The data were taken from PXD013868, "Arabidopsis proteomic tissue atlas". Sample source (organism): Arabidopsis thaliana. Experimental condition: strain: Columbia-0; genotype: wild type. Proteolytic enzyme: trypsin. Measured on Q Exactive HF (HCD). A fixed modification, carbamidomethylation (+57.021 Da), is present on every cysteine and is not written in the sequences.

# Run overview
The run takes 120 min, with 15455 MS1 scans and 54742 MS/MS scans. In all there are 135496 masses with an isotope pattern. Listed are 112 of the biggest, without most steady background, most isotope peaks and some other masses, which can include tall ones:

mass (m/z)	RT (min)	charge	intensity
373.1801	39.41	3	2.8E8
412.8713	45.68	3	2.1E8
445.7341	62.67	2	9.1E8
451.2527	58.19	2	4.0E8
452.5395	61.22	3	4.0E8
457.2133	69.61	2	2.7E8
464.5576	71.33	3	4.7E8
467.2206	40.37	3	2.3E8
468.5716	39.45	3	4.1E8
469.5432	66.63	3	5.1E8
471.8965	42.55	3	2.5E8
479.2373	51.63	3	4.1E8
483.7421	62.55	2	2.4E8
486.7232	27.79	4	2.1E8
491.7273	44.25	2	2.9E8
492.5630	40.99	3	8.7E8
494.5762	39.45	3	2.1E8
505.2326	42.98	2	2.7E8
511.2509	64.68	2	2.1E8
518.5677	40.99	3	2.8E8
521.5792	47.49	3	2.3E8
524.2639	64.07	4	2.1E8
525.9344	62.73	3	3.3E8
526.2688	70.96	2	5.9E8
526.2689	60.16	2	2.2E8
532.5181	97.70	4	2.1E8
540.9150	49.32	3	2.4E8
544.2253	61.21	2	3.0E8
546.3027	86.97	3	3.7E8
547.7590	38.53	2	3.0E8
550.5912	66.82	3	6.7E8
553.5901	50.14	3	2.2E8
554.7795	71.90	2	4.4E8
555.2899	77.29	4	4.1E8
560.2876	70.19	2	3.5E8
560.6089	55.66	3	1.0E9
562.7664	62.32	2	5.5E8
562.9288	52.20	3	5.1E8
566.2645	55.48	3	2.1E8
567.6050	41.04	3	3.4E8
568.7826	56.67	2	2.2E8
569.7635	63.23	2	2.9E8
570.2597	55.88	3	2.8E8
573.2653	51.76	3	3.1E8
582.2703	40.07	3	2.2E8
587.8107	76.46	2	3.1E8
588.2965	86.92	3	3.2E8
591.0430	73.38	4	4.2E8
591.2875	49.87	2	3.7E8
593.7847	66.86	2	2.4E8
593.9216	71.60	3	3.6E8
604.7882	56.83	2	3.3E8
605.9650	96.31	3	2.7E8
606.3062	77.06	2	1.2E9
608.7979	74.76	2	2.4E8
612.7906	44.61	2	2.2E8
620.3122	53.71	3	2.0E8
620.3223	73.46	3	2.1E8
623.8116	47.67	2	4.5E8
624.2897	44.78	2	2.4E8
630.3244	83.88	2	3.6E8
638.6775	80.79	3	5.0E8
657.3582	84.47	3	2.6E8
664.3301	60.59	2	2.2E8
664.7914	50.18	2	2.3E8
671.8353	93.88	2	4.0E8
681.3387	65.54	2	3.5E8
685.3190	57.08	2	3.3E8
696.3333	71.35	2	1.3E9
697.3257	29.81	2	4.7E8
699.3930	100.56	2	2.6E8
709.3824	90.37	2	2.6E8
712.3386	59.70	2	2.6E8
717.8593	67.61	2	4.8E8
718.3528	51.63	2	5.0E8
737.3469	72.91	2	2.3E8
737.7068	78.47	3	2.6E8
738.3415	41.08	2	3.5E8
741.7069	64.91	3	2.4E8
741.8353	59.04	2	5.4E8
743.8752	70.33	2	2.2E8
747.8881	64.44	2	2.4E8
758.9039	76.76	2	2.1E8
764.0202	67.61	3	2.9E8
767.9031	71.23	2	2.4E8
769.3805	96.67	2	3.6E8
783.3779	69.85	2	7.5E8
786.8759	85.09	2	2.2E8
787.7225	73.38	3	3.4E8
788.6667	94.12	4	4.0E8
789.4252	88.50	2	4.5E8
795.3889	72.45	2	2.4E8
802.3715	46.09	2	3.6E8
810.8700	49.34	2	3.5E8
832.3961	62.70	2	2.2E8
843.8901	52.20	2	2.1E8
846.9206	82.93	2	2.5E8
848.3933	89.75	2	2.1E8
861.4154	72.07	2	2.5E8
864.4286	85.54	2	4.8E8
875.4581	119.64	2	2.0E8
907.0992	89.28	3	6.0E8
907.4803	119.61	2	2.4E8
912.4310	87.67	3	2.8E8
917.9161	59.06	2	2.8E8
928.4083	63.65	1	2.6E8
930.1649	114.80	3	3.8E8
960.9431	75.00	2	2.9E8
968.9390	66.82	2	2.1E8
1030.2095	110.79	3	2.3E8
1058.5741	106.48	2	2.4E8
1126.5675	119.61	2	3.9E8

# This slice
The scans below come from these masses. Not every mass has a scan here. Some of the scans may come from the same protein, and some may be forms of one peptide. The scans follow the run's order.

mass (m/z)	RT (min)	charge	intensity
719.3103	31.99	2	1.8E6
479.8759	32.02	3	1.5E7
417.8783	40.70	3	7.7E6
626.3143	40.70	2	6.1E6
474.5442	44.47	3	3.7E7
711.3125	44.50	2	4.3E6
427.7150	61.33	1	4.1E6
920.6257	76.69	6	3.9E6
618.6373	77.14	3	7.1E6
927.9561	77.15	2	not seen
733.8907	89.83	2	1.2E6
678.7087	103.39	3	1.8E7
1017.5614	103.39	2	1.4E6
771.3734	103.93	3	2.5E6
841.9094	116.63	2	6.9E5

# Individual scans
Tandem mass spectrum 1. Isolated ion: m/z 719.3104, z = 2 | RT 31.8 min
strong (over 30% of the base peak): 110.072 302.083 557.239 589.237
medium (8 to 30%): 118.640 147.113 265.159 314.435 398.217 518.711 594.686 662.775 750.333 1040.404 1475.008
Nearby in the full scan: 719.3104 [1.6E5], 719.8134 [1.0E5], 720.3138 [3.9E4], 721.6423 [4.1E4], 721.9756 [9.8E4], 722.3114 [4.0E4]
ID: IFHDCVNEM[+15.9949]EK
Estimated confidence: 0.90
From: Tetratricopeptide repeat (TPR)-like superfamily protein (TPR8, F4JG03)
Fragment matches: imm(H) = 110.072, y1 = 147.113, b3 = 398.217, y9-64^2 = 557.239, y9^2 = 589.237, y10^2 = 662.775, y8 = 1040.404

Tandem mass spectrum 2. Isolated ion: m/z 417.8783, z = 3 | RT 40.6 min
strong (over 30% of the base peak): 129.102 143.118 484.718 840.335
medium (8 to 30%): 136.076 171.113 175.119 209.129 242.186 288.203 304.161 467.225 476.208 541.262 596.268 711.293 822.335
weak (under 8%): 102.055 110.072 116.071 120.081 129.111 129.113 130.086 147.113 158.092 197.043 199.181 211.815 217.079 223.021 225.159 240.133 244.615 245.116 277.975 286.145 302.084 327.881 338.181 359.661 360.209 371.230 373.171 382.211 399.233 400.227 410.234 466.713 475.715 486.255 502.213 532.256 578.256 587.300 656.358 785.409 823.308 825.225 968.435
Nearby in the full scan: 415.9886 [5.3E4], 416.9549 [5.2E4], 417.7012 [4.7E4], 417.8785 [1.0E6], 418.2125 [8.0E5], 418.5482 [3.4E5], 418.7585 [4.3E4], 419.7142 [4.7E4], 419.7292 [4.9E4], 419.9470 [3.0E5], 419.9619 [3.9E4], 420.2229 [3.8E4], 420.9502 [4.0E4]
ID: GLIKEDEYER
Estimated confidence: 0.99
From: DEAD-box ATP-dependent RNA helicase 18 (RH18, Q9FLB0)
Fragment matches: imm(E) = 102.055, imm(R) = 129.113, imm(Y) = 136.076, a2 = 143.118, y1-17 = 158.092, b2 = 171.113, y1 = 175.119, int(IK) = 242.186, y2 = 304.161, int(IKE) = 371.230, int(KED) = 373.171, y3 = 467.225, y7-18^2 = 475.715, y7-17^2 = 476.208, y7^2 = 484.718, int(IKED) = 486.255, int(KEDE) = 502.213, y8-18^2 = 532.256, y8^2 = 541.262, y4-18 = 578.256, y4 = 596.268, b6 = 656.358, y5 = 711.293, b7 = 785.409, y6-17 = 823.308, y6 = 840.335, y7 = 968.435

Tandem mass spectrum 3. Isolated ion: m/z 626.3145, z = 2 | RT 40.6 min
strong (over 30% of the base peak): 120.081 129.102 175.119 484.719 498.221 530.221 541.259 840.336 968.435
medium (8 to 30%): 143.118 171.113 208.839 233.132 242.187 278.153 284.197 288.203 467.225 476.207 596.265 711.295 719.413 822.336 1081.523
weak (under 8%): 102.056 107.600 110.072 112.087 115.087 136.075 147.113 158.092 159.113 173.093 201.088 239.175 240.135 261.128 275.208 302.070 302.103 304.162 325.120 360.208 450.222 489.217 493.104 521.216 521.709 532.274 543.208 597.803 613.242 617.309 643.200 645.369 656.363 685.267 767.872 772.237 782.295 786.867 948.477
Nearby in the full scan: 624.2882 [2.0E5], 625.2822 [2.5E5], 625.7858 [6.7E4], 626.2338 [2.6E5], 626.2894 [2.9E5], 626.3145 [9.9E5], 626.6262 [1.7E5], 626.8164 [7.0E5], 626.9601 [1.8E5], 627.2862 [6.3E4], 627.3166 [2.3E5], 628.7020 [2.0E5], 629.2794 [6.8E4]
Same neutral mass as scan 2, in a different charge state and at about the same time. The peaks in common include scan 2's y2, y3, y4, y5, y6, y7, y7^2 and y8^2.
ID: GLIKEDEYER
Estimated confidence: 0.99
From: DEAD-box ATP-dependent RNA helicase 18 (RH18, Q9FLB0)
Fragment matches: imm(E) = 102.056, imm(R-17) = 112.087, imm(Y) = 136.075, a2 = 143.118, y1-17 = 158.092, b2 = 171.113, y1 = 175.119, int(IK) = 242.187, b3 = 284.197, y2 = 304.162, y3 = 467.225, y7-17^2 = 476.207, y7^2 = 484.719, y8^2 = 541.259, y4 = 596.265, y9^2 = 597.803, precursor-18^2 = 617.309, b6 = 656.363, y5 = 711.295, y6-18 = 822.336, y6 = 840.336, b8 = 948.477, y7 = 968.435, y8 = 1081.523

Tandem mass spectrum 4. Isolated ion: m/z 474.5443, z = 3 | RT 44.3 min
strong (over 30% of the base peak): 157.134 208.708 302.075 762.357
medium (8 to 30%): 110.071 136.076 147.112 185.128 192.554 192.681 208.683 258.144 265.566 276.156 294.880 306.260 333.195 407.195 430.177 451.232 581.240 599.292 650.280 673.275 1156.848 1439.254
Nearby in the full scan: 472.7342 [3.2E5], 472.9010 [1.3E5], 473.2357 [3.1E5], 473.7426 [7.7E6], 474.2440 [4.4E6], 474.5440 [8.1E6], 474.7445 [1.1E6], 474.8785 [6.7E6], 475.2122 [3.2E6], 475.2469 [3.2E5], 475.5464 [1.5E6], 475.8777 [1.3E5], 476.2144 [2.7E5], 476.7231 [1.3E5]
ID: IFHDCVNEMEK
Estimated confidence: 0.99
From: Tetratricopeptide repeat (TPR)-like superfamily protein (TPR8, F4JG03)
Fragment matches: imm(H) = 110.071, y1 = 147.112, y2-18 = 258.144, y2 = 276.156, y3 = 407.195, y9^2 = 581.240, y5 = 650.280, b5 = 673.275

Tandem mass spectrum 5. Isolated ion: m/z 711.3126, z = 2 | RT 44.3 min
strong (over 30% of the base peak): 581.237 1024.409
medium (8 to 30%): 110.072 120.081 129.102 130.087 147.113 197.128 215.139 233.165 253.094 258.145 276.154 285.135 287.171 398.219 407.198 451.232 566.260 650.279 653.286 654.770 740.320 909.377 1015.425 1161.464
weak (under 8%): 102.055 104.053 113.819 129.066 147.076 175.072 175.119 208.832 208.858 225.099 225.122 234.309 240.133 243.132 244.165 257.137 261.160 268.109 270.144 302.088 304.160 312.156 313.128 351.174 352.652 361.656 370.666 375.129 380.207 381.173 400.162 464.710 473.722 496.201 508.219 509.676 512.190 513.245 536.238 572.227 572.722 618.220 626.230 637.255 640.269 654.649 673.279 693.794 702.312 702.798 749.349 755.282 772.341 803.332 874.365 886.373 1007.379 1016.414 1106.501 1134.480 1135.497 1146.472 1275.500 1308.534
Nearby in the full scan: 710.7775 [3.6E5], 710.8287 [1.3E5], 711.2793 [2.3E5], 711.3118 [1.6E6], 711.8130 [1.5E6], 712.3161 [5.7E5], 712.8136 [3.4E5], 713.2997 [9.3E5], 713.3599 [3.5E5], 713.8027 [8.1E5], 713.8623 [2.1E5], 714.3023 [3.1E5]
The same neutral mass as scan 4, in a different charge state and at about the same time. Shared peaks include that scan's b5, y1, y2, y3, y5 and y9^2.
ID: IFHDCVNEMEK
Estimated confidence: 0.99
From: Tetratricopeptide repeat (TPR)-like superfamily protein (TPR8, F4JG03)
Fragment matches: imm(E) = 102.055, imm(M) = 104.053, imm(H) = 110.072, imm(F) = 120.081, y1-18 = 129.102, y1-17 = 130.087, y1 = 147.113, int(HD-28) = 225.099, a2 = 233.165, int(HD) = 253.094, int(FH-28) = 257.137, y2-18 = 258.145, b2 = 261.160, y2 = 276.154, int(FH) = 285.135, b3-18 = 380.207, b3 = 398.219, int(FHD) = 400.162, y3 = 407.198, b8^2 = 508.219, int(HDCV) = 512.190, b4 = 513.245, y4 = 536.238, y9-18^2 = 572.227, y9-17^2 = 572.722, y9^2 = 581.237, y5 = 650.279, y10^2 = 654.770, b5 = 673.279, precursor-18^2 = 702.312, precursor-17^2 = 702.798, y6 = 749.349, b6 = 772.341, y7 = 909.377, y8-17 = 1007.379, b8 = 1015.425, y8 = 1024.409, b9 = 1146.472, y9 = 1161.464, b10 = 1275.500, y10 = 1308.534

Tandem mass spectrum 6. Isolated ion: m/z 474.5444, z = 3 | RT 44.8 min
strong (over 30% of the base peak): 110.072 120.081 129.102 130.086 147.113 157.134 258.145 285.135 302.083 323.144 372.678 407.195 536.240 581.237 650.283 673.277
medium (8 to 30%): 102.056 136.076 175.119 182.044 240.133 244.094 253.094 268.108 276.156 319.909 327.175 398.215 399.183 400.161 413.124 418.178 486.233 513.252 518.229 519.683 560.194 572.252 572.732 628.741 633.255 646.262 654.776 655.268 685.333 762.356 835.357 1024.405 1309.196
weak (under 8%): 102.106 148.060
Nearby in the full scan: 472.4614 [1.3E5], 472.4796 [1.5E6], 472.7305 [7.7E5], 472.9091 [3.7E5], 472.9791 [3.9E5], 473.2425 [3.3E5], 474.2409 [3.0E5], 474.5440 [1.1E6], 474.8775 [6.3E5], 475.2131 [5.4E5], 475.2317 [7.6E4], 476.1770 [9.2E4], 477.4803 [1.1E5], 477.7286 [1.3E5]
The same precursor as scan 4. The peaks in common include scan 4's b5, y1, y2, y3, y5 and y9^2.
ID: IFHDCVNEMEK
Estimated confidence: 0.99
From: Tetratricopeptide repeat (TPR)-like superfamily protein (TPR8, F4JG03)
Fragment matches: imm(E) = 102.056, imm(H) = 110.072, imm(F) = 120.081, y1-18 = 129.102, y1-17 = 130.086, y1 = 147.113, int(NE) = 244.094, int(HD) = 253.094, y2-18 = 258.145, y2 = 276.156, int(FH) = 285.135, b3 = 398.215, int(FHD) = 400.161, y3 = 407.195, int(HDC) = 413.124, b4 = 513.252, y4-18 = 518.229, y4 = 536.240, int(FHDC) = 560.194, y9-17^2 = 572.732, y9^2 = 581.237, y5-17 = 633.255, y10-17^2 = 646.262, y5 = 650.283, y10^2 = 654.776, b5-18 = 655.268, b5 = 673.277, y8 = 1024.405

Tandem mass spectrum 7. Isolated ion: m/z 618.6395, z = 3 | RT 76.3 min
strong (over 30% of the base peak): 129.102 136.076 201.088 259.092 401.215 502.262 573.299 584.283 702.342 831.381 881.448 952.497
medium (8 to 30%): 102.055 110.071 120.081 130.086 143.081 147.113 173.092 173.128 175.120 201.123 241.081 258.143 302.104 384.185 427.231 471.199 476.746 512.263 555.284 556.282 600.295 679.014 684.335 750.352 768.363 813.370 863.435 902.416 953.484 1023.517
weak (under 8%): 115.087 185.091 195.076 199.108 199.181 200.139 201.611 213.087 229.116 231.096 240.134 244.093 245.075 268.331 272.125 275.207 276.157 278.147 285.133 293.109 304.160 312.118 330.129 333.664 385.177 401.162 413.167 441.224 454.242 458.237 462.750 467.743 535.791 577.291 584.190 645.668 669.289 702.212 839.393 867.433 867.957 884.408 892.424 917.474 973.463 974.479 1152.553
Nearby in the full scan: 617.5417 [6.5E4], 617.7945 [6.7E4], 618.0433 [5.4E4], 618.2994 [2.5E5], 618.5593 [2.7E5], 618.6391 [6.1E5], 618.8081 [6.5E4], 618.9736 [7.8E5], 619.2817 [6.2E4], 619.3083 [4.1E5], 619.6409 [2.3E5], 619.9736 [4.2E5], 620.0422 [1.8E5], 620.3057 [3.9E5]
ID: ADFHLPSIAAEEATPER
Estimated confidence: 0.99
From: AP-1 complex subunit mu-1 (AP1M1, Q9SAC9)
Fragment matches: imm(E) = 102.055, imm(H) = 110.071, int(AA-28) = 115.087, imm(F) = 120.081, int(AA) = 143.081, int(AT) = 173.092, int(SI-28) = 173.128, y1 = 175.120, int(PS) = 185.091, int(TP) = 199.108, int(AE) = 201.088, int(SI) = 201.123, int(EE-28) = 231.096, int(EE-18) = 241.081, int(EE) = 259.092, int(AAE) = 272.125, y5-18^2 = 278.147, int(FH) = 285.133, y2 = 304.160, int(AEE-18) = 312.118, int(AEE) = 330.129, y3-17 = 384.185, y3 = 401.215, b8^2 = 441.224, b9-18^2 = 467.743, b4 = 471.199, b9^2 = 476.746, y4 = 502.262, b10^2 = 512.263, y5-18 = 555.284, y5-17 = 556.282, y5 = 573.299, b5 = 584.283, y6-18 = 684.335, y6 = 702.342, b7-18 = 750.352, b7 = 768.363, y7-18 = 813.370, y7 = 831.381, b8-18 = 863.435, b8 = 881.448, y8-18 = 884.408, y8 = 902.416, b9 = 952.497, y9 = 973.463, b10 = 1023.517, b11 = 1152.553

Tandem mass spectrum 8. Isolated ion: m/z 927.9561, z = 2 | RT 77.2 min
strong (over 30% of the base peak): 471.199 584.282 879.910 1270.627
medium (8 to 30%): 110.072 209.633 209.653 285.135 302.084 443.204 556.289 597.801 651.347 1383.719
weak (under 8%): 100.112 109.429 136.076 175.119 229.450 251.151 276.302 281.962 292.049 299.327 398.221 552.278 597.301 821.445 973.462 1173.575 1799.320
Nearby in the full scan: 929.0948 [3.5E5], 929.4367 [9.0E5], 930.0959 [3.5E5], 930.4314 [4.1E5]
ID: ADFHLPSIAAEEATPER isolated at M+1
Estimated confidence: 0.90
From: AP-1 complex subunit mu-1 (AP1M1, Q9SAC9)
Fragment matches: imm(H) = 110.072, y1 = 175.119, int(HL) = 251.151, int(FH) = 285.135, int(FHL) = 398.221, y8-17^2 = 443.204, b4 = 471.199, a5 = 556.289, b5 = 584.282, y9 = 973.462, y11 = 1173.575, y12 = 1270.627, y13 = 1383.719

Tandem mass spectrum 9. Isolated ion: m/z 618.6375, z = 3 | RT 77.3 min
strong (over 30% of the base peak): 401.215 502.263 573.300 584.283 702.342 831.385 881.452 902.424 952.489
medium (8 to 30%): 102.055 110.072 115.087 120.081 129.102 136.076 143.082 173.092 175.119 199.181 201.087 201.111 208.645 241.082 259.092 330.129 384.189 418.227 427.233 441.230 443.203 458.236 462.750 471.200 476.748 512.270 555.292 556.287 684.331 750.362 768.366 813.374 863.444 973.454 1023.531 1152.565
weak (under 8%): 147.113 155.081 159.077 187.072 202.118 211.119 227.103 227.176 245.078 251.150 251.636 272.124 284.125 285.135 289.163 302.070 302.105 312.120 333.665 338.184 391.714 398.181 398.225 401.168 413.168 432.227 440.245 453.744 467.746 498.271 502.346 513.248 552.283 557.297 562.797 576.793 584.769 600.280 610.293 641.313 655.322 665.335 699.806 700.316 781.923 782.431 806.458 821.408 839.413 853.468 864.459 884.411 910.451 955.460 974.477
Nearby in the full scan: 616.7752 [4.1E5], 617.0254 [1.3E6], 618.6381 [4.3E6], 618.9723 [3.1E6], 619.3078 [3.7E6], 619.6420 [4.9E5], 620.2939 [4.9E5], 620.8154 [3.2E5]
The same precursor as scan 7. Recurring here: that scan's y1, y3, y4, y5, y6, y7, y8 and y9.
ID: ADFHLPSIAAEEATPER
Estimated confidence: 0.99
From: AP-1 complex subunit mu-1 (AP1M1, Q9SAC9)
Fragment matches: imm(E) = 102.055, imm(H) = 110.072, int(AA-28) = 115.087, imm(F) = 120.081, int(AA) = 143.082, int(AT-18) = 155.081, a2 = 159.077, int(AT) = 173.092, y1 = 175.119, b2 = 187.072, int(AE) = 201.087, y3^2 = 201.111, int(PE) = 227.103, int(EE-18) = 241.082, int(HL) = 251.150, y4^2 = 251.636, int(EE) = 259.092, int(AAE) = 272.124, int(FH) = 285.135, int(AEE-18) = 312.120, int(AEE) = 330.129, y3-17 = 384.189, int(AAEE) = 401.168, y3 = 401.215, b8-18^2 = 432.227, b8^2 = 441.230, y8-17^2 = 443.203, b9-18^2 = 467.746, b4 = 471.200, b9^2 = 476.748, y4 = 502.263, b10^2 = 512.270, int(DFHL) = 513.248, y5-18 = 555.292, a5 = 556.287, y5 = 573.300, b11^2 = 576.793, b5 = 584.283, b12^2 = 641.313, y6-18 = 684.331, y6 = 702.342, b7-18 = 750.362, b7 = 768.366, y7-18 = 813.374, y7 = 831.385, b8-18 = 863.444, b8 = 881.452, y8-18 = 884.411, y8 = 902.424, b9 = 952.489, y9 = 973.454, b10 = 1023.531, b11 = 1152.565

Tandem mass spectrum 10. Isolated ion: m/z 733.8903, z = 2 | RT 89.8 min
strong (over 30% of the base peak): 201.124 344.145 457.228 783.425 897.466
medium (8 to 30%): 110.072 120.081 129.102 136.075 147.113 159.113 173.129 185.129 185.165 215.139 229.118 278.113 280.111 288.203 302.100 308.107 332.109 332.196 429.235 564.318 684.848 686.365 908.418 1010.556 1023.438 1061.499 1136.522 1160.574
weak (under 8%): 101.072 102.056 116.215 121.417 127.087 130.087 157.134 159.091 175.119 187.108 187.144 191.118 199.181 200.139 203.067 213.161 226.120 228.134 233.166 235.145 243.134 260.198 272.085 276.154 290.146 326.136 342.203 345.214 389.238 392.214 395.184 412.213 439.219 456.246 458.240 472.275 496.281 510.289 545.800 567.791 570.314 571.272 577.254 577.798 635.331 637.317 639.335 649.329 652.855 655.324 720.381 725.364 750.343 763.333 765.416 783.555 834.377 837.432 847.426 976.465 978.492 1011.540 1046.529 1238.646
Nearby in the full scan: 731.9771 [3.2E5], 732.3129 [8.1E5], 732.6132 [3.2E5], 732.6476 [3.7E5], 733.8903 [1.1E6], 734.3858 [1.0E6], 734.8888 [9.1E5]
ID: no reliable match
A peptide near this m/z would explain some peaks: LAFLDSASEMDIR (2+), giving y1 = 175.119, b2 = 185.129, y2 = 288.203, b3 = 332.196, y6 = 750.343, y8 = 908.418, y9 = 1023.438, y10 = 1136.522

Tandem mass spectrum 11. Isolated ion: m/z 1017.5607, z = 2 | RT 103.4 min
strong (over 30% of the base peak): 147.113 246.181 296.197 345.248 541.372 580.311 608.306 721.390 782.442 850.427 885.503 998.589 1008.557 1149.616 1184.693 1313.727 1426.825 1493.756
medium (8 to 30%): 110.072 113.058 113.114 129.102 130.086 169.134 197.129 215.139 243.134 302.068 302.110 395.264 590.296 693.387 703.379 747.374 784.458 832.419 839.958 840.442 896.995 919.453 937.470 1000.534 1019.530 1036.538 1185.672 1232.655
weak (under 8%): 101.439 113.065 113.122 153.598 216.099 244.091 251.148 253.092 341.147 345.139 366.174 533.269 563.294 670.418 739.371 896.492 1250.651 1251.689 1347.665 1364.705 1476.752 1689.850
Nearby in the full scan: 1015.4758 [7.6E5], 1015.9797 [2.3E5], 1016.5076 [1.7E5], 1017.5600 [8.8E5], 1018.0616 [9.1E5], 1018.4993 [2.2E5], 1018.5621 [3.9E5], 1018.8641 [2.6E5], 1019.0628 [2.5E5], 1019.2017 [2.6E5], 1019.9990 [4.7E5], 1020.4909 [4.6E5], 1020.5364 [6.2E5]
ID: ELLDHLESVLTNEPVVVK
Estimated confidence: 0.99
From: Probable alpha,alpha-trehalose-phosphate synthase [UDP-forming] 11 (TPS11, Q9ZV48)
Fragment matches: imm(H) = 110.072, y1-18 = 129.102, y1-17 = 130.086, y1 = 147.113, int(PV-28) = 169.134, int(PV) = 197.129, a2 = 215.139, int(TN) = 216.099, b2 = 243.134, int(NE) = 244.091, y2 = 246.181, int(HL) = 251.148, int(DH) = 253.092, int(PVV) = 296.197, int(NEP) = 341.147, int(TNE) = 345.139, y3 = 345.248, int(PVVV) = 395.264, y5 = 541.372, a5 = 580.311, b5-18 = 590.296, b5 = 608.306, y6 = 670.418, b6-18 = 703.379, b6 = 721.390, b13^2 = 747.374, y14^2 = 782.442, y7 = 784.458, b7-18 = 832.419, y15^2 = 839.958, b7 = 850.427, y8 = 885.503, y16^2 = 896.492, y16^2 isotope = 896.995, b8-18 = 919.453, b8 = 937.470, y9 = 998.589, precursor-18^2 = 1008.557, b9 = 1036.538, b10 = 1149.616, y11 = 1184.693, b11-18 = 1232.655, b11 = 1250.651, y12 = 1313.727, b12-17 = 1347.665, b12 = 1364.705, y13 = 1426.825, b13 = 1493.756, b15 = 1689.850

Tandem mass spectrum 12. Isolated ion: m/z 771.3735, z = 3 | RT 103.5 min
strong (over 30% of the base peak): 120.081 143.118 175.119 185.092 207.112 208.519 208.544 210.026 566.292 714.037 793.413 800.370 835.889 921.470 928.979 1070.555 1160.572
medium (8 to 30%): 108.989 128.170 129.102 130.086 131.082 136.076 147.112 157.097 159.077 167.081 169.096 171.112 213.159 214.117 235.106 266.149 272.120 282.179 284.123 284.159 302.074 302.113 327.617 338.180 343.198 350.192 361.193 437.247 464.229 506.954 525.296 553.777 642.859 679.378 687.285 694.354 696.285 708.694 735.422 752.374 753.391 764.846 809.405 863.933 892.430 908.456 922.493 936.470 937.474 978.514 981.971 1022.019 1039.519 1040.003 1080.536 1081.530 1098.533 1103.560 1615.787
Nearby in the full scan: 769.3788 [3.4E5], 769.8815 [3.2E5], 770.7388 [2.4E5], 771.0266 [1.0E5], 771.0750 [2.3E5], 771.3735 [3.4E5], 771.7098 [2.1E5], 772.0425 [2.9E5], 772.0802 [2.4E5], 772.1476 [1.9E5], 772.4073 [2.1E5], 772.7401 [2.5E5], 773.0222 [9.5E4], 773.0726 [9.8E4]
ID: SAPSSVLAAFVDDDKIGFDSDR
Estimated confidence: 0.90
From: Transcription factor bHLH130 (BHLH130, Q66GR3)
Fragment matches: imm(F) = 120.081, a2 = 131.082, b2 = 159.077, y1 = 175.119, b15^2 = 752.374, y13^2 = 764.846, y14^2 = 800.370, y15^2 = 835.889, y16^2 = 892.430, y8 = 937.474

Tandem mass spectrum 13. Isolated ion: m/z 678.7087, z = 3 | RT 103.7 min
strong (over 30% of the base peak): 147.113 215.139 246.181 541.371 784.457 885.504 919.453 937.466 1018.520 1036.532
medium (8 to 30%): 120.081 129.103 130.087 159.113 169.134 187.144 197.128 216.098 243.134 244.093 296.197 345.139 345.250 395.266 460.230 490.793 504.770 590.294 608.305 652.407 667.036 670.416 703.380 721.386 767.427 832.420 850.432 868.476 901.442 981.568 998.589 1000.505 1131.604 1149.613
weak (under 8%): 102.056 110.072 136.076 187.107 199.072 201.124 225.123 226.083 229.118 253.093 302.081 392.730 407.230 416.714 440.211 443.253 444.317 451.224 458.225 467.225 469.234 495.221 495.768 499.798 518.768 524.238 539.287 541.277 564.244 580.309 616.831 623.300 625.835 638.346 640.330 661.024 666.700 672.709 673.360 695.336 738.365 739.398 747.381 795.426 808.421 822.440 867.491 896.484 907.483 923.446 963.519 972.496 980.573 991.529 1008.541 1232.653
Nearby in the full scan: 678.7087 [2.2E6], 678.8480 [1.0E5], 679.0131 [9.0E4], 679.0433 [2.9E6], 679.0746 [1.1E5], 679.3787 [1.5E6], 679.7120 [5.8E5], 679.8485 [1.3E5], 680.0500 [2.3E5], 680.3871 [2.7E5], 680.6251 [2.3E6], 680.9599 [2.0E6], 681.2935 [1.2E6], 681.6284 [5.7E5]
Same neutral mass as scan 11, at another charge and at about the same time. The peaks in common include that scan's y1, y2, y3, y5, y6, y7, y8 and y9.
ID: ELLDHLESVLTNEPVVVK
Estimated confidence: 0.99
From: Probable alpha,alpha-trehalose-phosphate synthase [UDP-forming] 11 (TPS11, Q9ZV48)
Fragment matches: a1 = 102.056, imm(H) = 110.072, y1-18 = 129.103, y1-17 = 130.087, y1 = 147.113, int(SV-28) = 159.113, int(PV-28) = 169.134, int(SV) = 187.107, int(PV) = 197.128, int(LD-28) = 201.124, a2 = 215.139, int(TN) = 216.098, b2-18 = 225.123, int(NE-18) = 226.083, int(LD) = 229.118, b2 = 243.134, int(NE) = 244.093, y2 = 246.181, int(DH) = 253.093, int(PVV) = 296.197, int(TNE) = 345.139, y3 = 345.250, y7^2 = 392.730, int(PVVV) = 395.266, b7-18^2 = 416.714, int(NEPV) = 440.211, y8^2 = 443.253, y4 = 444.317, int(LTNE) = 458.225, b8-18^2 = 460.230, int(HLES) = 467.225, b8^2 = 469.234, y9-18^2 = 490.793, int(DHLE) = 495.221, y9^2 = 499.798, b9^2 = 518.768, y5 = 541.371, a5 = 580.309, b5-18 = 590.294, b5 = 608.305, b11-18^2 = 616.831, b11^2 = 625.835, y6-18 = 652.407, y6 = 670.416, precursor-18^3 = 672.709, b6-18 = 703.380, b6 = 721.386, b13-18^2 = 738.365, b13^2 = 747.381, y7-17 = 767.427, y7 = 784.457, a7 = 822.440, b7-18 = 832.420, b7 = 850.432, y8-18 = 867.491, y8-17 = 868.476, y8 = 885.504, b8-18 = 919.453, b8 = 937.466, y9-18 = 980.573, y9-17 = 981.568, y9 = 998.589, a9 = 1008.541, b9-18 = 1018.520, b9 = 1036.532, b10-18 = 1131.604, b10 = 1149.613, b11-18 = 1232.653

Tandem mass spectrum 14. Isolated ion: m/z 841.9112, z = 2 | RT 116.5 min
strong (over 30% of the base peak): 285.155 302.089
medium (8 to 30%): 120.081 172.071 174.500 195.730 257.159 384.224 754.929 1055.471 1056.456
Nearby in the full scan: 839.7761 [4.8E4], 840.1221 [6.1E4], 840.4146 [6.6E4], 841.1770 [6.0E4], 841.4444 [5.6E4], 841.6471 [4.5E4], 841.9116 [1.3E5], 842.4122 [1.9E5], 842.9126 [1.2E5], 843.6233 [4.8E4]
ID: GNIVMLGVDDLDM[+15.9949]FK
Estimated confidence: 0.90
From: Probable alpha,alpha-trehalose-phosphate synthase [UDP-forming] 11 (TPS11, Q9ZV48)
Fragment matches: imm(F) = 120.081, b2 = 172.071, a3 = 257.159, b3 = 285.155, b4 = 384.224, y9 = 1055.471

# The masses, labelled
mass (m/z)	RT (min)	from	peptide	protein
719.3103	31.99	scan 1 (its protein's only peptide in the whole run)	IFHDCVNEM[+15.9949]EK	TPR8 (rests on one peptide)
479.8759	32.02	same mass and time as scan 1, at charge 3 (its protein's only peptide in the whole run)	IFHDCVNEM[+15.9949]EK	TPR8 (rests on one peptide)
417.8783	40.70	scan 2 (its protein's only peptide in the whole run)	GLIKEDEYER	RH18 (rests on one peptide)
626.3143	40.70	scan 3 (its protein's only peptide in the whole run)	GLIKEDEYER	RH18 (rests on one peptide)
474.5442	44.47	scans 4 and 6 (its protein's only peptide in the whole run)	IFHDCVNEMEK	TPR8 (rests on one peptide)
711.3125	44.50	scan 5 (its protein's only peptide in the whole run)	IFHDCVNEMEK	TPR8 (rests on one peptide)
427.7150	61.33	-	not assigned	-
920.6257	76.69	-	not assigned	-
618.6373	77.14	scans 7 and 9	ADFHLPSIAAEEATPER	AP1M1
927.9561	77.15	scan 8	ADFHLPSIAAEEATPER isolated at M+1	AP1M1
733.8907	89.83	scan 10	not assigned	-
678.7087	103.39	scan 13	ELLDHLESVLTNEPVVVK	TPS11
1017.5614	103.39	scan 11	ELLDHLESVLTNEPVVVK	TPS11
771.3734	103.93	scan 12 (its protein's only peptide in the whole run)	SAPSSVLAAFVDDDKIGFDSDR	BHLH130 (rests on one peptide)
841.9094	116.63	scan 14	GNIVMLGVDDLDM[+15.9949]FK	TPS11

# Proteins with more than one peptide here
- Scans 11, 13 and 14: 2 peptides of Probable alpha,alpha-trehalose-phosphate synthase [UDP-forming] 11 (TPS11, Q9ZV48). These scans cover residues 324-338 and 718-735 of its 862 residues.